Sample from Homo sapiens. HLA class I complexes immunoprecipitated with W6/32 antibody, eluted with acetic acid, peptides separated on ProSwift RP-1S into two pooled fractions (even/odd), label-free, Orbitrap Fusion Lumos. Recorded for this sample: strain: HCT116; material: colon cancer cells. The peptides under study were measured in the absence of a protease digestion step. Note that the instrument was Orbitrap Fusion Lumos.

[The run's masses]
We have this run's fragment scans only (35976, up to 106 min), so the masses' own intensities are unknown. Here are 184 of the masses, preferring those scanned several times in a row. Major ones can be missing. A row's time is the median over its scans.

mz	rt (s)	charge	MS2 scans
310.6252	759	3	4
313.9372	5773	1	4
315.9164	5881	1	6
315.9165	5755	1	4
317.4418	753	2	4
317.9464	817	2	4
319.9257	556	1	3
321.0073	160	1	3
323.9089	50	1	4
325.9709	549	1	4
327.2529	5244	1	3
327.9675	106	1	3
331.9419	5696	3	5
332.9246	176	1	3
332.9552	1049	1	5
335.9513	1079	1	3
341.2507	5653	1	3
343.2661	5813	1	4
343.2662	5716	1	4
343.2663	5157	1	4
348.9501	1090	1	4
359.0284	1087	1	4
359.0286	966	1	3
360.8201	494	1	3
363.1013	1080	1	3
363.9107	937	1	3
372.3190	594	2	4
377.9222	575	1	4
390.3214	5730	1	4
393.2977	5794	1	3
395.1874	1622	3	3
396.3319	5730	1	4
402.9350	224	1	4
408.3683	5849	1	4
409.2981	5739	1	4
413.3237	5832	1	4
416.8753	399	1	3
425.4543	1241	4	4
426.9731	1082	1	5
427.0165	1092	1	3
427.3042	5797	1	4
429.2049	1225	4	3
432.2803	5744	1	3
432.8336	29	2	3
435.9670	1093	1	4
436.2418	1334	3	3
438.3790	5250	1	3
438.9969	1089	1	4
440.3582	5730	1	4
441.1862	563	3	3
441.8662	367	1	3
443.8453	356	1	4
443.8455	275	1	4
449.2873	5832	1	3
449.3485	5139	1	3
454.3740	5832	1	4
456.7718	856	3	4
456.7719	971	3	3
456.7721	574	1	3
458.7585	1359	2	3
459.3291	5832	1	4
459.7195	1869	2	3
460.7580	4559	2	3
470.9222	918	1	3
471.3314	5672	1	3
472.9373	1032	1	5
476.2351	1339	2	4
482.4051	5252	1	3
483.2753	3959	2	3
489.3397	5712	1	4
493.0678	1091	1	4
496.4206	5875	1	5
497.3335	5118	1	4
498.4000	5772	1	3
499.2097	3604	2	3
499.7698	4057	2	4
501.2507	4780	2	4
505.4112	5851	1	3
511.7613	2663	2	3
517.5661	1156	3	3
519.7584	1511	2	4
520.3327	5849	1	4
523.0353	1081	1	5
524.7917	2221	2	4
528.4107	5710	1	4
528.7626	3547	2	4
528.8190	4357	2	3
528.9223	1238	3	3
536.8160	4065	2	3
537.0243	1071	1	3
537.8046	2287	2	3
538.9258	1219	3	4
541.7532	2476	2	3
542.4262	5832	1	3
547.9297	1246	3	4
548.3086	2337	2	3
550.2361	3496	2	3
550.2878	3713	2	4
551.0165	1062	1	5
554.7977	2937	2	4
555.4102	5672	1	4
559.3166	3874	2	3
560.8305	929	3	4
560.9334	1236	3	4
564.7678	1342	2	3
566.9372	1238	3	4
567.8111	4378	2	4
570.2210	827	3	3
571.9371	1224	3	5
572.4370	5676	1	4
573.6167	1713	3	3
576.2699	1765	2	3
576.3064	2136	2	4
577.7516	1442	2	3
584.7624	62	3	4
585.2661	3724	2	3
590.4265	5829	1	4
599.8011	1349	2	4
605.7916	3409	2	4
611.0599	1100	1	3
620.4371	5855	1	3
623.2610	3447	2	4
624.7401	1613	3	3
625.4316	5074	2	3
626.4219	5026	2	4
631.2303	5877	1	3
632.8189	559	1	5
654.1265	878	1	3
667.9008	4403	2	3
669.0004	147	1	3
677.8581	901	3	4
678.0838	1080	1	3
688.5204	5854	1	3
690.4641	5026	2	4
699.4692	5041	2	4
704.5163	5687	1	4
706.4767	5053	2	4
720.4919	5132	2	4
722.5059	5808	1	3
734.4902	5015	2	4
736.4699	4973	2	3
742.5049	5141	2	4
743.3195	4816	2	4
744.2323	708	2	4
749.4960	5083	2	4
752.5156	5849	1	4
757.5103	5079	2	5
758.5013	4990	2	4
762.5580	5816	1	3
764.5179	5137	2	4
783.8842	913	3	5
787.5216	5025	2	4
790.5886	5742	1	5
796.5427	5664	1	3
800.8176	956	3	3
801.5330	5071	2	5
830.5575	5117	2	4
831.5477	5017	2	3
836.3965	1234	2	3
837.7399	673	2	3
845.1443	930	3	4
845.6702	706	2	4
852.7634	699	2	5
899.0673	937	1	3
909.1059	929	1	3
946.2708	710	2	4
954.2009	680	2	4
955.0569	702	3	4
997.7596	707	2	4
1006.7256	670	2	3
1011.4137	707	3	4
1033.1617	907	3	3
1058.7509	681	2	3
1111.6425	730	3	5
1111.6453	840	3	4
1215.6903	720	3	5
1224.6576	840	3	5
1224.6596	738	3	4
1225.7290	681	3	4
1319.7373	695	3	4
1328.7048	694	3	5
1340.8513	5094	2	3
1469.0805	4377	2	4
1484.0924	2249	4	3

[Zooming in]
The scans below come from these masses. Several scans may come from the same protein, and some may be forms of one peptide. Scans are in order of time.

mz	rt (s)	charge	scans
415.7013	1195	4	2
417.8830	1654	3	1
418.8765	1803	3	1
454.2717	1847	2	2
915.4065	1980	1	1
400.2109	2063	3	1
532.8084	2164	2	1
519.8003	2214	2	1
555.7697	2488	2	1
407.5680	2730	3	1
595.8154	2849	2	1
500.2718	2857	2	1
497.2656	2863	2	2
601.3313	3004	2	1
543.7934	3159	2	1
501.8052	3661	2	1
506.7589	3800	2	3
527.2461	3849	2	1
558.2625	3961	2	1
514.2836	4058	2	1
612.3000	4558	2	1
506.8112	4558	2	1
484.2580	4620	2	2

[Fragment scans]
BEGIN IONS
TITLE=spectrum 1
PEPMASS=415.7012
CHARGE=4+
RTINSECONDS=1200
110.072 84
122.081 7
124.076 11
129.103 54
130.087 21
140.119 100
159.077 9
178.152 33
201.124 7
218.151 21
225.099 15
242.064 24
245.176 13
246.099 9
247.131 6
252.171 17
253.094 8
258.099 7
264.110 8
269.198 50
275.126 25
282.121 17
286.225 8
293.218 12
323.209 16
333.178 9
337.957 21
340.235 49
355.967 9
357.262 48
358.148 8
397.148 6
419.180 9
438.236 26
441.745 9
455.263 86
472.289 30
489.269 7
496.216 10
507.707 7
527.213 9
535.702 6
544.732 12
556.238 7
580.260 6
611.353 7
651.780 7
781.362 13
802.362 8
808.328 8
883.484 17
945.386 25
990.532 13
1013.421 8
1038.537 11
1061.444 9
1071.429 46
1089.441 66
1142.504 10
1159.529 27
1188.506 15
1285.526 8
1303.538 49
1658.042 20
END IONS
Annotated peaks: none
Top hit: no peptide assigned

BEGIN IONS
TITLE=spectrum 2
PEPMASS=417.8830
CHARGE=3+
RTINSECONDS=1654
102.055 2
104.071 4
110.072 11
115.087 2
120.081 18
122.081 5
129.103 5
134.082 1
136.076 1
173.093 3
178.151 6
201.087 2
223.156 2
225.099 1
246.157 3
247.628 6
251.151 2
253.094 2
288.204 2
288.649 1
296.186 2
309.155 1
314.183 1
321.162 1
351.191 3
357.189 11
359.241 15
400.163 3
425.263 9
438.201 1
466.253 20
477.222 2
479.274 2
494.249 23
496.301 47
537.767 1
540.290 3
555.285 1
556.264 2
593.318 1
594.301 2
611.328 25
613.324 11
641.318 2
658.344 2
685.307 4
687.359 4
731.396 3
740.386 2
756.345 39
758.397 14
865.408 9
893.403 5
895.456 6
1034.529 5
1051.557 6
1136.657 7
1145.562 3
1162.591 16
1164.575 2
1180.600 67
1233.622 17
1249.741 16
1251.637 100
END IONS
Annotated peaks: y2 = 246.16, y3 = 359.24, y4 = 496.30, y5 = 611.33, y6 = 758.40, y7 = 895.46, y8 = 1051.56, y8+++ = 351.19, y9 = 1180.60, b2 = 201.09, b3 = 357.19, b4 = 494.25, b4++ = 247.63, b5 = 641.32, b5++ = 321.16, b6 = 756.35, b7 = 893.40, b9 = 1162.59, y4-NH3 = 479.27, y5-H2O = 593.32, y5-NH3 = 594.30, y6-H2O = 740.39, y8-NH3 = 1034.53, b4-NH3 = 477.22, b7-H2O++ = 438.20, b9-NH3 = 1145.56, a2 = 173.09, a4 = 466.25, a5 = 613.32, a7 = 865.41, precursor = 1251.64, HL-CO internal = 223.16, DH-CO internal = 225.10, HL internal = 251.15, DH internal = 253.09, HFD internal = 400.16, RHFD internal = 556.26, Imm-E = 102.06, Imm-H = 110.07, Imm-F = 120.08
Top hit: AERHFDHLRA (almost certain)

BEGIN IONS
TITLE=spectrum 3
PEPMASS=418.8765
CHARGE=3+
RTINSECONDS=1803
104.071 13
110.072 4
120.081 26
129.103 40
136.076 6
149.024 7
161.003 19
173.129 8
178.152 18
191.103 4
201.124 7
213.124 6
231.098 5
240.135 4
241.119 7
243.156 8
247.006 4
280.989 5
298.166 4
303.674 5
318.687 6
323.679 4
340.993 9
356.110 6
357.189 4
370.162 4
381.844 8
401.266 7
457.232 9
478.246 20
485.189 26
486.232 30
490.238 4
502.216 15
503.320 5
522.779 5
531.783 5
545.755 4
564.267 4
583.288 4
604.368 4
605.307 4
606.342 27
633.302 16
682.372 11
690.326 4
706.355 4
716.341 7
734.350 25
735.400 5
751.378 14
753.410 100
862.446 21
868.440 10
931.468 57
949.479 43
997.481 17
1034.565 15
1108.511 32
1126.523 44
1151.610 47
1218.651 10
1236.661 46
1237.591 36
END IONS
Annotated peaks: y2 = 191.10, y4 = 478.25, y5 = 606.34, y5++ = 303.67, y6 = 753.41, y7 = 868.44, y8 = 997.48, y9 = 1126.52, b4 = 502.22, b9++ = 583.29, y6-H2O = 735.40, y8-H2O++ = 490.24, y9-H2O = 1108.51, b2-H2O = 240.14, b2-NH3 = 241.12, b3-NH3 = 370.16, b4-NH3 = 485.19, Imm-F = 120.08
Top hit: KEEDFKRMTA (almost certain)

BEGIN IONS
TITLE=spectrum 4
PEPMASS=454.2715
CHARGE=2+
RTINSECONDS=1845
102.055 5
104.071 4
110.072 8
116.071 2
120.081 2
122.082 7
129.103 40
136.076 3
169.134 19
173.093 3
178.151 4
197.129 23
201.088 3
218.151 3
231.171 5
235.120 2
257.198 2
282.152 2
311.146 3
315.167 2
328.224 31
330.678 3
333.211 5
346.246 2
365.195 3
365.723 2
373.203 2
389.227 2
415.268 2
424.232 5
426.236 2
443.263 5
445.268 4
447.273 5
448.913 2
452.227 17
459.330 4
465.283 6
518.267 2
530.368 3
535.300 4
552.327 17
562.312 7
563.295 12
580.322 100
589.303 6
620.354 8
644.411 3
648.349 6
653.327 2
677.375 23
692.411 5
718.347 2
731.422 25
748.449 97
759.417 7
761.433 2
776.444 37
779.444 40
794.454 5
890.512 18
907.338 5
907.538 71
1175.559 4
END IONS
Annotated peaks: y2 = 231.17, y3 = 328.22, y4 = 465.28, y6 = 692.41, y7 = 779.44, b4 = 443.26, b5 = 580.32, b6 = 677.38, b7 = 776.44, y4-H2O = 447.27, y7-H2O = 761.43, b4-NH3 = 426.24, b5-H2O = 562.31, b5-NH3 = 563.30, b5-NH3++ = 282.15, b6-NH3++ = 330.68, b7-NH3 = 759.42, a4 = 415.27, a5 = 552.33, a7 = 748.45, precursor-H2O++ = 445.27, precursor = 907.54, SQV internal = 315.17, QVH internal = 365.20, SQVH internal = 452.23, Imm-H = 110.07
Top hit: KSQVHPVL (almost certain)

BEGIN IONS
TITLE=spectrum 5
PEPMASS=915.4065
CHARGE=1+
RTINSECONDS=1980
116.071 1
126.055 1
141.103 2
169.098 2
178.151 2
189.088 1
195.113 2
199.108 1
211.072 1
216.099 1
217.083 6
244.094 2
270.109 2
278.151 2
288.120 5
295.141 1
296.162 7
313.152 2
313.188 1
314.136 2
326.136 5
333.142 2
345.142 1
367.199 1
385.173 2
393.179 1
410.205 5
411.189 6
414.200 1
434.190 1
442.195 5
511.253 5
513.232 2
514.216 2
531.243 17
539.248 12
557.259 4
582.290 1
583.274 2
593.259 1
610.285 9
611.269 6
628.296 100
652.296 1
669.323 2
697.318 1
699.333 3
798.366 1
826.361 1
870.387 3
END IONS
Annotated peaks: y3 = 333.14, y4 = 434.19, y5 = 531.24, y6 = 628.30, b3 = 288.12, b4 = 385.17, b6 = 583.27, b7 = 697.32, b8 = 826.36, y5-H2O = 513.23, y5-NH3 = 514.22, y6-H2O = 610.29, y6-NH3 = 611.27, a7 = 669.32, a8 = 798.37, PP internal = 195.11, PT internal = 199.11, TN internal = 216.10, NE internal = 244.09, PPT-H2O internal = 278.15, PTN-H2O internal = 295.14, PPT internal = 296.16, PTN internal = 313.15, TNE internal = 345.14, PPTN internal = 410.21, PTNE internal = 442.20, PPTNE internal = 539.25
Top hit: SAEPPTNEA (highly likely)

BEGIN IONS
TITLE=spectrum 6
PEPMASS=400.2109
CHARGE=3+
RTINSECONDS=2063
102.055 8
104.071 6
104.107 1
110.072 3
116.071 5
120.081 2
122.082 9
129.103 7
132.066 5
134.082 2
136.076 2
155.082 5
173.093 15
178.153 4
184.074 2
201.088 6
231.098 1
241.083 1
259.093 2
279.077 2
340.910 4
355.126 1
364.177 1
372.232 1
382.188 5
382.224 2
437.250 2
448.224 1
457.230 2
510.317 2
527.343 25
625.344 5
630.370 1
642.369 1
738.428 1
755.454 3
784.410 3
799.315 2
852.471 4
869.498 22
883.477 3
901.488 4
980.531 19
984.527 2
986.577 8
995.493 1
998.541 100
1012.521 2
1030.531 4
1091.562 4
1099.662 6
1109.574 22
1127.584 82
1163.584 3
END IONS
Annotated peaks: y1 = 116.07, y4 = 527.34, y5 = 642.37, y6 = 755.45, y7 = 869.50, y8 = 998.54, y9 = 1127.58, b2 = 201.09, y4-NH3 = 510.32, y5-NH3 = 625.34, y6-NH3 = 738.43, y7-NH3 = 852.47, y8-H2O = 980.53, y9-H2O = 1109.57, a2 = 173.09, EE-CO internal = 231.10, EE-H2O internal = 241.08, EE internal = 259.09, Imm-E = 102.06
Top hit: AEENLDRRVP (almost certain)

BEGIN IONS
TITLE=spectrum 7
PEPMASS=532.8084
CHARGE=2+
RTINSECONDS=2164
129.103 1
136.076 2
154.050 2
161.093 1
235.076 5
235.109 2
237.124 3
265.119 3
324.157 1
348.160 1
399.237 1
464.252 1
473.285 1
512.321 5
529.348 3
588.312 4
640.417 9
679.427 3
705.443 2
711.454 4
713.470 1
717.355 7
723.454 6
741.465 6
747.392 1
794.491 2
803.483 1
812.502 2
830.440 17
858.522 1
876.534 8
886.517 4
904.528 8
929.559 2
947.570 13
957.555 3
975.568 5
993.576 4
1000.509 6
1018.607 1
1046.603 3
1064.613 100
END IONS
Annotated peaks: y2 = 161.09, y3 = 324.16, b3 = 399.24, b4 = 512.32, b5 = 640.42, b6 = 741.47, b7 = 904.53, b8 = 975.57, b6-H2O = 723.45, b7-H2O = 886.52, b8-H2O = 957.56, a6 = 713.47, a7 = 876.53, a8 = 947.57, precursor = 1064.61, Imm-Y = 136.08
Top hit: REILKTYAA (almost certain)
Likely interfering peptide: SM[Oxidation]LEDVQRA, 2+, precursor 532.76. Ions: b2 = 235.08, b3 = 348.16, y4 = 473.29, y5 = 588.31, y6 = 717.36, y7 = 830.44

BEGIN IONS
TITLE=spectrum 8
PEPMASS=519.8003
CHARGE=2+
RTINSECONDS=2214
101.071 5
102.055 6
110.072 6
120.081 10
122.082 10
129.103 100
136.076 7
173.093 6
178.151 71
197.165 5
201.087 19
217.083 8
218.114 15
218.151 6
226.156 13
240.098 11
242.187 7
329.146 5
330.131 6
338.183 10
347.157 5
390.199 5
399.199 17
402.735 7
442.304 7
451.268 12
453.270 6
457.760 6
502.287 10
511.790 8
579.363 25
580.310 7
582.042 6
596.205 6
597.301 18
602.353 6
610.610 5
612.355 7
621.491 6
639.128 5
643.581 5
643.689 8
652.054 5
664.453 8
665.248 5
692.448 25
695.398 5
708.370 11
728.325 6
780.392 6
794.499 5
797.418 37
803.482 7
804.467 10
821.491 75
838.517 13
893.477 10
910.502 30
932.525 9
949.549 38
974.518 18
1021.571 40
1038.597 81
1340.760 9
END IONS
Annotated peaks: y2 = 218.11, y3 = 347.16, y5 = 597.30, y7 = 797.42, y8 = 910.50, b2 = 242.19, b4 = 442.30, b5 = 579.36, b6 = 692.45, b7 = 821.49, b8 = 949.55, y2-NH3 = 201.09, y3-H2O = 329.15, y3-NH3 = 330.13, y7-NH3 = 780.39, y8-NH3 = 893.48, b7-H2O = 803.48, b7-NH3 = 804.47, b7-NH3++ = 402.74, b8-NH3 = 932.53, a6 = 664.45, precursor = 1038.60, TVH internal = 338.18, LTVH internal = 451.27, Imm-Q = 101.07, Imm-E = 102.06, Imm-H = 110.07
Top hit: KLTVHIEQA (almost certain)

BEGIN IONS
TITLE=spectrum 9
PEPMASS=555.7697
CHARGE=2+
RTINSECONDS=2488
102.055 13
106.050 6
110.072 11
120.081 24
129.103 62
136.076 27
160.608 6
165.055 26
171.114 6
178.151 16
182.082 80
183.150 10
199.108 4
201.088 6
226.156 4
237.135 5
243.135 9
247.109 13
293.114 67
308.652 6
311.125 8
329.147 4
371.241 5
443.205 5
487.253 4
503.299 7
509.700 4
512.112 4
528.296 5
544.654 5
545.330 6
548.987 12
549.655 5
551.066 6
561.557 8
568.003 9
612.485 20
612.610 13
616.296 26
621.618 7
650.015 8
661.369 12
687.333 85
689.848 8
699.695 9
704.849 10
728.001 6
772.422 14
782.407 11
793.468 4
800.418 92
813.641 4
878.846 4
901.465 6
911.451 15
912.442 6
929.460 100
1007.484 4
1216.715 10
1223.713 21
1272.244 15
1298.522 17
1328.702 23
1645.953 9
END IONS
Annotated peaks: y1 = 182.08, y2 = 311.13, b4 = 487.25, b5 = 616.30, b5++ = 308.65, b6 = 687.33, b7 = 800.42, b8 = 929.46, y2-H2O = 293.11, b7-H2O = 782.41, b8-H2O = 911.45, b8-NH3 = 912.44, a7 = 772.42, a8 = 901.47, EA internal = 201.09, LE internal = 243.14, QEA internal = 329.15, Imm-E = 102.06, Imm-Y = 136.08
Top hit: KTEQEALEY (almost certain)

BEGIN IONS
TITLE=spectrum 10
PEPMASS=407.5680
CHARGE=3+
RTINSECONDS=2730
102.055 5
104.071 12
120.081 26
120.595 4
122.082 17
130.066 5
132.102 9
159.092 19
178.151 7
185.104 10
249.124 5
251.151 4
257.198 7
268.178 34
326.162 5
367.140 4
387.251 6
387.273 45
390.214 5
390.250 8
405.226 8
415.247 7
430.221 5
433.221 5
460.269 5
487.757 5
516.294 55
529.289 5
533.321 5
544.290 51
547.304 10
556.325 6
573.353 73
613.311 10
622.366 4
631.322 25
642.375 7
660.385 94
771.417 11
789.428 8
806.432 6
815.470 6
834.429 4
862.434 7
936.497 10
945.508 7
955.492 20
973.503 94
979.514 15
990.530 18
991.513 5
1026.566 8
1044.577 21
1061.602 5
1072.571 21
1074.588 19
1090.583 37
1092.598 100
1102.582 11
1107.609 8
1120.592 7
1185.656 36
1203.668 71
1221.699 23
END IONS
Annotated peaks: y1 = 132.10, y3 = 387.27, y4 = 573.35, y5 = 660.39, y6 = 789.43, y7 = 936.50, y8 = 1092.60, b6 = 834.43, b7 = 990.53, y4-NH3 = 556.33, y5-H2O = 642.38, y6-H2O = 771.42, y8-H2O = 1074.59, b2-NH3 = 268.18, b3-NH3 = 415.25, b4-NH3 = 544.29, b5-NH3 = 631.32, b7-NH3 = 973.50, b8-NH3 = 1072.57, a6 = 806.43, SWR internal = 430.22, RFE internal = 433.22, SWRV internal = 529.29, Imm-E = 102.06, Imm-F = 120.08, Imm-W = 159.09
Top hit: KRFESWRVL (almost certain)

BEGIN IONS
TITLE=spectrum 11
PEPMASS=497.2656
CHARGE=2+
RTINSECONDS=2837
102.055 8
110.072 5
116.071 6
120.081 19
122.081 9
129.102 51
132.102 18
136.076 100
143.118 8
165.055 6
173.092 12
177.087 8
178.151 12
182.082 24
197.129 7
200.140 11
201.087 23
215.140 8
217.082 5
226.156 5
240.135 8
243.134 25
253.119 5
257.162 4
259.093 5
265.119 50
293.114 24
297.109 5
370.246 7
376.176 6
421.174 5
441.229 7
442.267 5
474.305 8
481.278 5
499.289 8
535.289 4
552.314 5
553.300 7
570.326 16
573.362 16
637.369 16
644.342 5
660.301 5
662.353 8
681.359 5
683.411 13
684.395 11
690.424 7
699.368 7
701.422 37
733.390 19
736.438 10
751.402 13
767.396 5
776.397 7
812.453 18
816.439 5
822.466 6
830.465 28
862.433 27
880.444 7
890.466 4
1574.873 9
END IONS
Annotated peaks: y1 = 132.10, y5 = 573.36, y6 = 701.42, y7 = 830.47, b2 = 293.11, b3 = 421.17, b5 = 662.35, b6 = 733.39, b7 = 862.43, y2-H2O = 243.13, y6-H2O = 683.41, y6-NH3 = 684.40, y7-H2O = 812.45, b5-H2O = 644.34, a2 = 265.12, AE-CO internal = 173.09, AE internal = 201.09, QK internal = 257.16, QKI internal = 370.25, KIAE internal = 442.27, EQKI internal = 499.29, Imm-E = 102.06, Imm-Y = 136.08
Top hit: YEQKIAEL (almost certain)

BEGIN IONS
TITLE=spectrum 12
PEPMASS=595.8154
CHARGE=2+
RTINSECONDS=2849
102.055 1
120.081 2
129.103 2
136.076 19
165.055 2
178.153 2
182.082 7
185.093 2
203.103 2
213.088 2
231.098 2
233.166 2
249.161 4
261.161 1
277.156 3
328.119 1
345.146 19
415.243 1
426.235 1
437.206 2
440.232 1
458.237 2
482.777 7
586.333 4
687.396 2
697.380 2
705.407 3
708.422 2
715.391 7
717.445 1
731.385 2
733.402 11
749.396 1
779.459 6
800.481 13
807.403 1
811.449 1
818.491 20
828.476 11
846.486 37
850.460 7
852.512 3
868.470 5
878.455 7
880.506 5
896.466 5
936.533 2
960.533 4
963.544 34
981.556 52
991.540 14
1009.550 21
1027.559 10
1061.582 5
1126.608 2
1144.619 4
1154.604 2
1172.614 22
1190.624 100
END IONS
Annotated peaks: y1 = 182.08, y2 = 345.15, y7 = 960.53, y8 = 1061.58, b2 = 231.10, b4 = 458.24, b5 = 586.33, b6 = 733.40, b7 = 846.49, b8 = 1009.55, b2-H2O = 213.09, b4-H2O = 440.23, b6-H2O = 715.39, b7-H2O = 828.48, b8-H2O = 991.54, a1 = 102.06, a2 = 203.10, a6 = 705.41, a7 = 818.49, a8 = 981.56, precursor = 1190.62, Imm-F = 120.08, Imm-Y = 136.08
Top hit: ETARKFLYY (almost certain)

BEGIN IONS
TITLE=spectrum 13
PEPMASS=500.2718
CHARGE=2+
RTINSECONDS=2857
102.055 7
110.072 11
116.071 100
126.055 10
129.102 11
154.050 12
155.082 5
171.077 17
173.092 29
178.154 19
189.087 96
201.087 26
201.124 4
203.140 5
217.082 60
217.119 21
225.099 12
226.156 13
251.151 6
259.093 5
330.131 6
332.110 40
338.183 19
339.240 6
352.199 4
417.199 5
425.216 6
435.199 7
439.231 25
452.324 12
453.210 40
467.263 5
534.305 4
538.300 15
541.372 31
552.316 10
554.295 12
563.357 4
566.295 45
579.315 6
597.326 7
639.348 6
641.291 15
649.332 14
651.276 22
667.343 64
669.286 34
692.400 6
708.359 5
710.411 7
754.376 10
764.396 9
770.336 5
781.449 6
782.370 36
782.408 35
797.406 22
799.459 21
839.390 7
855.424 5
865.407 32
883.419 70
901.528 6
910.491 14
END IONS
Annotated peaks: y2 = 203.14, y5 = 541.37, y7 = 799.46, b2 = 201.09, b3 = 330.13, b7 = 797.41, b8 = 910.49, y7-H2O = 781.45, a2 = 173.09, Imm-E = 102.06
Top hit: AEEEPKLLA (highly likely)
Likely interfering peptide: SEDISHITP, 2+, precursor 499.74. Ions: y1 = 116.07, b2 = 217.08, y2 = 217.12, b3 = 332.11, y4 = 467.26, y5 = 554.30, b6 = 669.29, b7 = 782.37, y7 = 782.41, b8 = 883.42

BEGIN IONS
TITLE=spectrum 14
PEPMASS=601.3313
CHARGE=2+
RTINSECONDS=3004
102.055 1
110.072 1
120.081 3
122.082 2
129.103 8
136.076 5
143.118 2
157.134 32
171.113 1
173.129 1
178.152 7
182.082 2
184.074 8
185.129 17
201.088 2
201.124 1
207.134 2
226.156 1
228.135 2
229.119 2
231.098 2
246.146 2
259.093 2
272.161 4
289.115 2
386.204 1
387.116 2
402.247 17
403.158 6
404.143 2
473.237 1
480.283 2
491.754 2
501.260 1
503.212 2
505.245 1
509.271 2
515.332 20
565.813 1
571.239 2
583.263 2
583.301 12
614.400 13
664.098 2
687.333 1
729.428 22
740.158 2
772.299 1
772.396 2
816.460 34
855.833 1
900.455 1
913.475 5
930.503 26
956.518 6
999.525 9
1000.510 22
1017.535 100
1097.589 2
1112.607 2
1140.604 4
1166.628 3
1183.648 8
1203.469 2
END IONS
Annotated peaks: y2 = 246.15, y3 = 402.25, y4 = 515.33, y5 = 614.40, y6 = 729.43, y7 = 816.46, y8 = 930.50, y9 = 1017.54, y9++ = 509.27, y10++ = 565.81, b2 = 185.13, b3 = 272.16, b4 = 386.20, b5 = 473.24, b7 = 687.33, b9 = 956.52, y2-H2O = 228.14, y2-NH3 = 229.12, y8-NH3 = 913.48, y9-H2O = 999.53, y9-NH3 = 1000.51, y10-H2O = 1112.61, b6-NH3 = 571.24, a2 = 157.13, LS-CO internal = 173.13, LS internal = 201.12, SNS internal = 289.12, SNSD internal = 404.14
Top hit: ALSNSDVIRQV (almost certain)

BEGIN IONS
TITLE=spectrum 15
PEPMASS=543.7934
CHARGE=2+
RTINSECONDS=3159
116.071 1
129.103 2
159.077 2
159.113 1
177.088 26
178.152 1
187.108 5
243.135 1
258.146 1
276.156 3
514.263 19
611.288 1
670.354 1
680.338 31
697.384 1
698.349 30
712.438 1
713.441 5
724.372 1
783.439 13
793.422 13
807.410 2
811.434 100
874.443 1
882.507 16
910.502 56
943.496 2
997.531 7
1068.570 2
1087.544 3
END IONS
Annotated peaks: y2 = 177.09, y3 = 276.16, b4 = 514.26, b6 = 698.35, b7 = 811.43, b8 = 910.50, b9 = 997.53, y2-H2O = 159.08, y3-H2O = 258.15, b6-H2O = 680.34, b7-H2O = 793.42, a6 = 670.35, a7 = 783.44, a8 = 882.51, VS-CO internal = 159.11, VS internal = 187.11, EL internal = 243.14
Top hit: RELDPSLVSA (almost certain)

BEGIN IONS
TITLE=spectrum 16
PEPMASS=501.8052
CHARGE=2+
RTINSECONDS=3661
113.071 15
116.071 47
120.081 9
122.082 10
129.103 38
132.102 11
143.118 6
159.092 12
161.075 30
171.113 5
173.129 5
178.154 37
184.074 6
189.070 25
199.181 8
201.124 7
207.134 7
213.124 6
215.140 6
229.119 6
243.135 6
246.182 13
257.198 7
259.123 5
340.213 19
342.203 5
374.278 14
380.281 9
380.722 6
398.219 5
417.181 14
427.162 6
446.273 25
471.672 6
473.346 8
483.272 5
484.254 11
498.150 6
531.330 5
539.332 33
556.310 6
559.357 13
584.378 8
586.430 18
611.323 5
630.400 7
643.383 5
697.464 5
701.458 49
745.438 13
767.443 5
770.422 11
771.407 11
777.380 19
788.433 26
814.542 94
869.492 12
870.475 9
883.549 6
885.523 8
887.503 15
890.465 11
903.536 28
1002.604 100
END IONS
Annotated peaks: y2 = 246.18, y3 = 374.28, y4 = 473.35, y5 = 586.43, y6 = 701.46, y7 = 814.54, b2 = 189.07, b4 = 417.18, b8 = 885.52, b6-H2O = 611.32, a2 = 161.08, precursor = 1002.60, LDL internal = 342.20
Top hit: GMLDLVKKV (almost certain)

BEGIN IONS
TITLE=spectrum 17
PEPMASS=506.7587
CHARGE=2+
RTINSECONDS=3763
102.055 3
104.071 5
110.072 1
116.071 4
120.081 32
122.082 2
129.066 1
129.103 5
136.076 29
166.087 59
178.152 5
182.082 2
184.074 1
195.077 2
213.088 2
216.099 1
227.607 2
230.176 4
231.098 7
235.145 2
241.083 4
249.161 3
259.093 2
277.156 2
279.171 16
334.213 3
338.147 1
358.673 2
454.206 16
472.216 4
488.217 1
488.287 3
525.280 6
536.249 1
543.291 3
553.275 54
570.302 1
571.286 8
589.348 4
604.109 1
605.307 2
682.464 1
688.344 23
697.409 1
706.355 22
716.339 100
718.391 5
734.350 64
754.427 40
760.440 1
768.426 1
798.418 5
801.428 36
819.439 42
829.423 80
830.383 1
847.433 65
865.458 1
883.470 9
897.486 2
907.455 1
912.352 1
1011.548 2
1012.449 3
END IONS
Annotated peaks: y1 = 166.09, y2 = 279.17, y5 = 697.41, y6 = 754.43, y7 = 883.47, b2 = 259.09, b4 = 472.22, b5 = 571.29, b6 = 734.35, b7 = 847.43, y7-H2O = 865.46, b2-H2O = 241.08, b4-H2O = 454.21, b4-H2O++ = 227.61, b5-H2O = 553.28, b6-H2O = 716.34, b6-H2O++ = 358.67, b7-H2O = 829.42, a1 = 102.06, a2 = 231.10, a5 = 543.29, a6 = 706.36, a7 = 819.44, YL-CO internal = 249.16, YL internal = 277.16, Imm-F = 120.08, Imm-Y = 136.08
Top hit: EEGRVYLF (almost certain)

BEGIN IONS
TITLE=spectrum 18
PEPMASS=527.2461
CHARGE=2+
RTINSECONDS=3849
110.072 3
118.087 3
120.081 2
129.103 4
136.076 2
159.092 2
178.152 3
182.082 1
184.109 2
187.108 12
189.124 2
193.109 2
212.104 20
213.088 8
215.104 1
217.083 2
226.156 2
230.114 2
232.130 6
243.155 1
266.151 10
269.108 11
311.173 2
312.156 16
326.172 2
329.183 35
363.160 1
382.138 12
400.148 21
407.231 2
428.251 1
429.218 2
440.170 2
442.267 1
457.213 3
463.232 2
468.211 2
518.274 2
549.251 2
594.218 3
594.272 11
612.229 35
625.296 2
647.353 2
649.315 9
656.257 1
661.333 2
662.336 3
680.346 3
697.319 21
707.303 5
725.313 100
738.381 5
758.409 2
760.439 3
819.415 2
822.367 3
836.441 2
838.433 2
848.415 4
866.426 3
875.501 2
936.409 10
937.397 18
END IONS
Annotated peaks: y1 = 118.09, y2 = 232.13, y3 = 329.18, y4 = 442.27, b2 = 269.11, b3 = 400.15, b5 = 612.23, b6 = 725.31, b6++ = 363.16, b7 = 822.37, b8 = 936.41, y2-NH3 = 215.10, y3-H2O = 311.17, y3-NH3 = 312.16, b3-H2O = 382.14, b5-H2O = 594.22, b6-H2O = 707.30, a6 = 697.32, PN-CO internal = 184.11, PN internal = 212.10, PD internal = 213.09, PDL internal = 326.17, MPDL internal = 457.21, Imm-H = 110.07
Top hit: HMMPDLPNV (almost certain)

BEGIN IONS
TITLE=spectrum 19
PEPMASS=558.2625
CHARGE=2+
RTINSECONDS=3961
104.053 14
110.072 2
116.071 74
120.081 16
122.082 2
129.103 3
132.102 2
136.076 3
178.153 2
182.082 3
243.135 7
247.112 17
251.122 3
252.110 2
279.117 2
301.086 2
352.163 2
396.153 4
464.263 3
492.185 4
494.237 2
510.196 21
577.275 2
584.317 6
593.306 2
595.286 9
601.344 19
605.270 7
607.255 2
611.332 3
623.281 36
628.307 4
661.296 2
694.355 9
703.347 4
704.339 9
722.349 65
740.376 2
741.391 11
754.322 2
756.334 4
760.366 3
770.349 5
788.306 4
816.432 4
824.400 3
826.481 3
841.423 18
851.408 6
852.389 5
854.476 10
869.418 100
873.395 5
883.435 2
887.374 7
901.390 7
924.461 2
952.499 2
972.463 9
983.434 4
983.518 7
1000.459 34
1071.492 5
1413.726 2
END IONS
Annotated peaks: y1 = 116.07, y2 = 247.11, b3 = 396.15, b4 = 510.20, b5 = 623.28, b6 = 722.35, b7 = 869.42, b8 = 1000.46, y6-NH3 = 703.35, b4-H2O = 492.19, b5-H2O = 605.27, b6-H2O = 704.34, b7-H2O = 851.41, b7-NH3 = 852.39, b8-NH3 = 983.43, a5 = 595.29, a6 = 694.36, a7 = 841.42, a8 = 972.46, FM-CO internal = 251.12, HN internal = 252.11, FM internal = 279.12, HNIV internal = 464.26, EHNI internal = 494.24, Imm-M = 104.05, Imm-H = 110.07, Imm-F = 120.08
Top hit: EEHNIVFMP (almost certain)

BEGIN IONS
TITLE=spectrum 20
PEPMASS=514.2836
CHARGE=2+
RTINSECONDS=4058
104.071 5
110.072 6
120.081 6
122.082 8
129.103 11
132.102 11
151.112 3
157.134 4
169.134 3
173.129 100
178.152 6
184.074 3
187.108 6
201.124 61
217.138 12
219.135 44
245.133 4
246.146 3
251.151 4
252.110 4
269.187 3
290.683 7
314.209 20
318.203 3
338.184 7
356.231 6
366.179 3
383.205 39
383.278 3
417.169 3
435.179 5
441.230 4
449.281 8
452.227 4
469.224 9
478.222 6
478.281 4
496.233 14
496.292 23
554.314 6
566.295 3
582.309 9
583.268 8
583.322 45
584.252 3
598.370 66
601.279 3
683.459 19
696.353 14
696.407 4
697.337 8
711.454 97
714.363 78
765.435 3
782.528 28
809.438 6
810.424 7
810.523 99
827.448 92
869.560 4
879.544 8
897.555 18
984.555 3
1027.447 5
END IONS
Annotated peaks: y1 = 132.10, y2 = 246.15, y3 = 383.21, y4 = 496.29, y5 = 583.32, y6 = 714.36, y7 = 827.45, b2 = 201.12, b3 = 314.21, y3-NH3 = 366.18, y4-H2O = 478.28, y5-NH3 = 566.30, y6-H2O = 696.35, y6-NH3 = 697.34, y7-H2O = 809.44, y7-NH3 = 810.42, a2 = 173.13, LM-CO internal = 217.14, LM internal = 245.13, IH internal = 251.15, HN internal = 252.11, SIH internal = 338.18, SIHN internal = 452.23, MSIH internal = 469.22, Imm-H = 110.07
Top hit: SLLMSIHNI (almost certain)

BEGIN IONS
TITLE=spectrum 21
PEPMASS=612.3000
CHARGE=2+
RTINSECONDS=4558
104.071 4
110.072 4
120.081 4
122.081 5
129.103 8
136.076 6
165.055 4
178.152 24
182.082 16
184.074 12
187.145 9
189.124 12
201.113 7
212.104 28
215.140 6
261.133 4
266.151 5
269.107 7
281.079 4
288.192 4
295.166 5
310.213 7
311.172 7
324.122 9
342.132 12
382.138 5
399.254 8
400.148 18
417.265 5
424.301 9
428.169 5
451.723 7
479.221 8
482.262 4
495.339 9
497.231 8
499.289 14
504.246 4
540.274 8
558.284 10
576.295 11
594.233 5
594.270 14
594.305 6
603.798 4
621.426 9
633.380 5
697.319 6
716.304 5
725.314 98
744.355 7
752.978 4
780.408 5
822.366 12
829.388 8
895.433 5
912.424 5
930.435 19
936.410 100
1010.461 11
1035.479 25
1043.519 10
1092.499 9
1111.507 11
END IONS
Relative to scan 18, this peptide measures about 170.11 Da heavier. The peaks in common include scan 18's b2, b3, b6, b7 and b8. Moved by the same mass: scan 18's y1 to 288.19 (y3 here), y3 to 499.29 (y5 here).
Annotated peaks: y2 = 189.12, y3 = 288.19, y5 = 499.29, b2 = 269.11, b3 = 400.15, b6 = 725.31, b7 = 822.37, b8 = 936.41, b9 = 1035.48, b10 = 1092.50, y5-NH3 = 482.26, b3-H2O = 382.14, a6 = 697.32, PN internal = 212.10, PNV internal = 311.17, Imm-H = 110.07
Top hit: HMMPDLPNVGL (almost certain)
Likely interfering peptide: LTDDGNKWLY, 2+, precursor 612.80. Ions: y1 = 182.08, b2 = 215.14, y2 = 295.17, b7 = 744.36, y6 = 780.41, y7 = 895.43, b8 = 930.44, y8 = 1010.46, b9 = 1043.52, y9 = 1111.51

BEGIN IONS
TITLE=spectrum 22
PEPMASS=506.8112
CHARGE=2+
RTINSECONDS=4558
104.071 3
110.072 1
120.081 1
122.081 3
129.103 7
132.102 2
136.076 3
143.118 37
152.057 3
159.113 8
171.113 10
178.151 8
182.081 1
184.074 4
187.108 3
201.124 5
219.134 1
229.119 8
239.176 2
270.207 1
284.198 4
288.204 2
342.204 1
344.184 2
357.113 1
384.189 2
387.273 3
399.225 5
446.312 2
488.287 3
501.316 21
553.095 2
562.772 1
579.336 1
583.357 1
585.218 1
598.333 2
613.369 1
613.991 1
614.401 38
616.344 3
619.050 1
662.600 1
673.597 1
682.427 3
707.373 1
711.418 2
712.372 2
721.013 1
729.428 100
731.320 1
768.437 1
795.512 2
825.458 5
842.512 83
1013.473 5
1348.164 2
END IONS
Annotated peaks: y1 = 132.10, y2 = 288.20, y3 = 387.27, y4 = 501.32, y5 = 614.40, y6 = 729.43, y7 = 842.51, b2 = 171.11, b3 = 284.20, b4 = 399.23, y6-H2O = 711.42, a2 = 143.12, ID-CO internal = 201.12, ID internal = 229.12, IID internal = 342.20
Top hit: GIIDINVRL (almost certain)

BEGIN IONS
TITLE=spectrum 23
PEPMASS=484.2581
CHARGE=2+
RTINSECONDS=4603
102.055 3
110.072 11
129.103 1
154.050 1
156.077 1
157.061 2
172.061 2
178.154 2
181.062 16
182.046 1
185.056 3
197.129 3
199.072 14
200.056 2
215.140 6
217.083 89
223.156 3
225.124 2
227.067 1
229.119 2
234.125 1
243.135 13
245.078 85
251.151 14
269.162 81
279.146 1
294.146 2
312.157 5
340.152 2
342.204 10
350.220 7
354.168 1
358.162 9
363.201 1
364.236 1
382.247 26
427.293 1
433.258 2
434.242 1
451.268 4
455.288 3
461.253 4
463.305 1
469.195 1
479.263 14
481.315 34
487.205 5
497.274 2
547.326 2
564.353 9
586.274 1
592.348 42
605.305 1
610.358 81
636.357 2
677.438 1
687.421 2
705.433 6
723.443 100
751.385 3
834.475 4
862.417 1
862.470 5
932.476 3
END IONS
Annotated peaks: y2 = 269.16, y3 = 382.25, y4 = 481.32, y5 = 610.36, y6 = 723.44, b2 = 245.08, b3 = 358.16, b4 = 487.21, b5 = 586.27, y2-H2O = 251.15, y3-H2O = 364.24, y4-H2O = 463.31, y5-H2O = 592.35, y6-H2O = 705.43, y7-H2O = 834.48, b2-H2O = 227.07, b3-H2O = 340.15, b4-H2O = 469.20, a2 = 217.08, EL-CO internal = 215.14, EL-H2O internal = 225.12, EV internal = 229.12, EL internal = 243.14, LEV internal = 342.20, VIH internal = 350.22, LEVI internal = 455.29, EVIH internal = 479.26, Imm-E = 102.06, Imm-H = 110.07
Top hit: DELEVIHL (almost certain)

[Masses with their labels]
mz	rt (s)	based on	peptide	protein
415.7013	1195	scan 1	not assigned	-
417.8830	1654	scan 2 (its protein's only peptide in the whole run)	AERHFDHLRA	BCL10 (rests on one peptide)
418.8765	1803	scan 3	KEEDFKRMTA	CPT1A
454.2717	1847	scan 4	KSQVHPVL	FBXL6
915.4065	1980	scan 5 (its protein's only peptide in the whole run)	SAEPPTNEA	STOX2 (rests on one peptide)
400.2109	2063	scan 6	AEENLDRRVP	GPD2
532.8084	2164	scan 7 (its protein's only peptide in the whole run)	REILKTYAA	TRIM68 (rests on one peptide)
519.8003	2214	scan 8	KLTVHIEQA	FAT1
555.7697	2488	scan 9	KTEQEALEY	PIK3CA
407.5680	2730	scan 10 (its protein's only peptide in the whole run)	KRFESWRVL	MALL (rests on one peptide)
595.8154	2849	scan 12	ETARKFLYY	GPD2
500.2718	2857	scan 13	AEEEPKLLA	PLCB3
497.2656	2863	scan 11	YEQKIAEL	UCHL5
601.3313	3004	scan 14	ALSNSDVIRQV	UCHL5
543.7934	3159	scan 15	RELDPSLVSA	RIF1
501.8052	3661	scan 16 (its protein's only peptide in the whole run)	GMLDLVKKV	GMEB2 (rests on one peptide)
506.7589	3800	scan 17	EEGRVYLF	ITGA2
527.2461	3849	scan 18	HMMPDLPNV	ELP3
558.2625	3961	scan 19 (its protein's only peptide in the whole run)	EEHNIVFMP	TFIP11 (rests on one peptide)
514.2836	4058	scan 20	SLLMSIHNI	PIPSL (or a close relative)
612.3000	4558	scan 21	HMMPDLPNVGL	ELP3
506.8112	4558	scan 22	GIIDINVRL	DBR1
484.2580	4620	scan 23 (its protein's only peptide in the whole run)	DELEVIHL	RO60 (rests on one peptide)

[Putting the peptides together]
- Scans 6 and 12: 2 peptides of Glycerol-3-phosphate dehydrogenase, mitochondrial (GPD2, P43304). These scans cover residues 593-601 and 708-717 of its 727 residues.
- Scans 11 and 14: 2 peptides of Ubiquitin carboxyl-terminal hydrolase isozyme L5 (UCHL5, Q9Y5K5). These scans cover residues 129-139 and 231-238 of its 329 residues.
- Scans 18 and 21: 2 peptides of Elongator complex protein 3 (ELP3, Q9H9T3). These scans cover residues 284-294 of its 547 residues.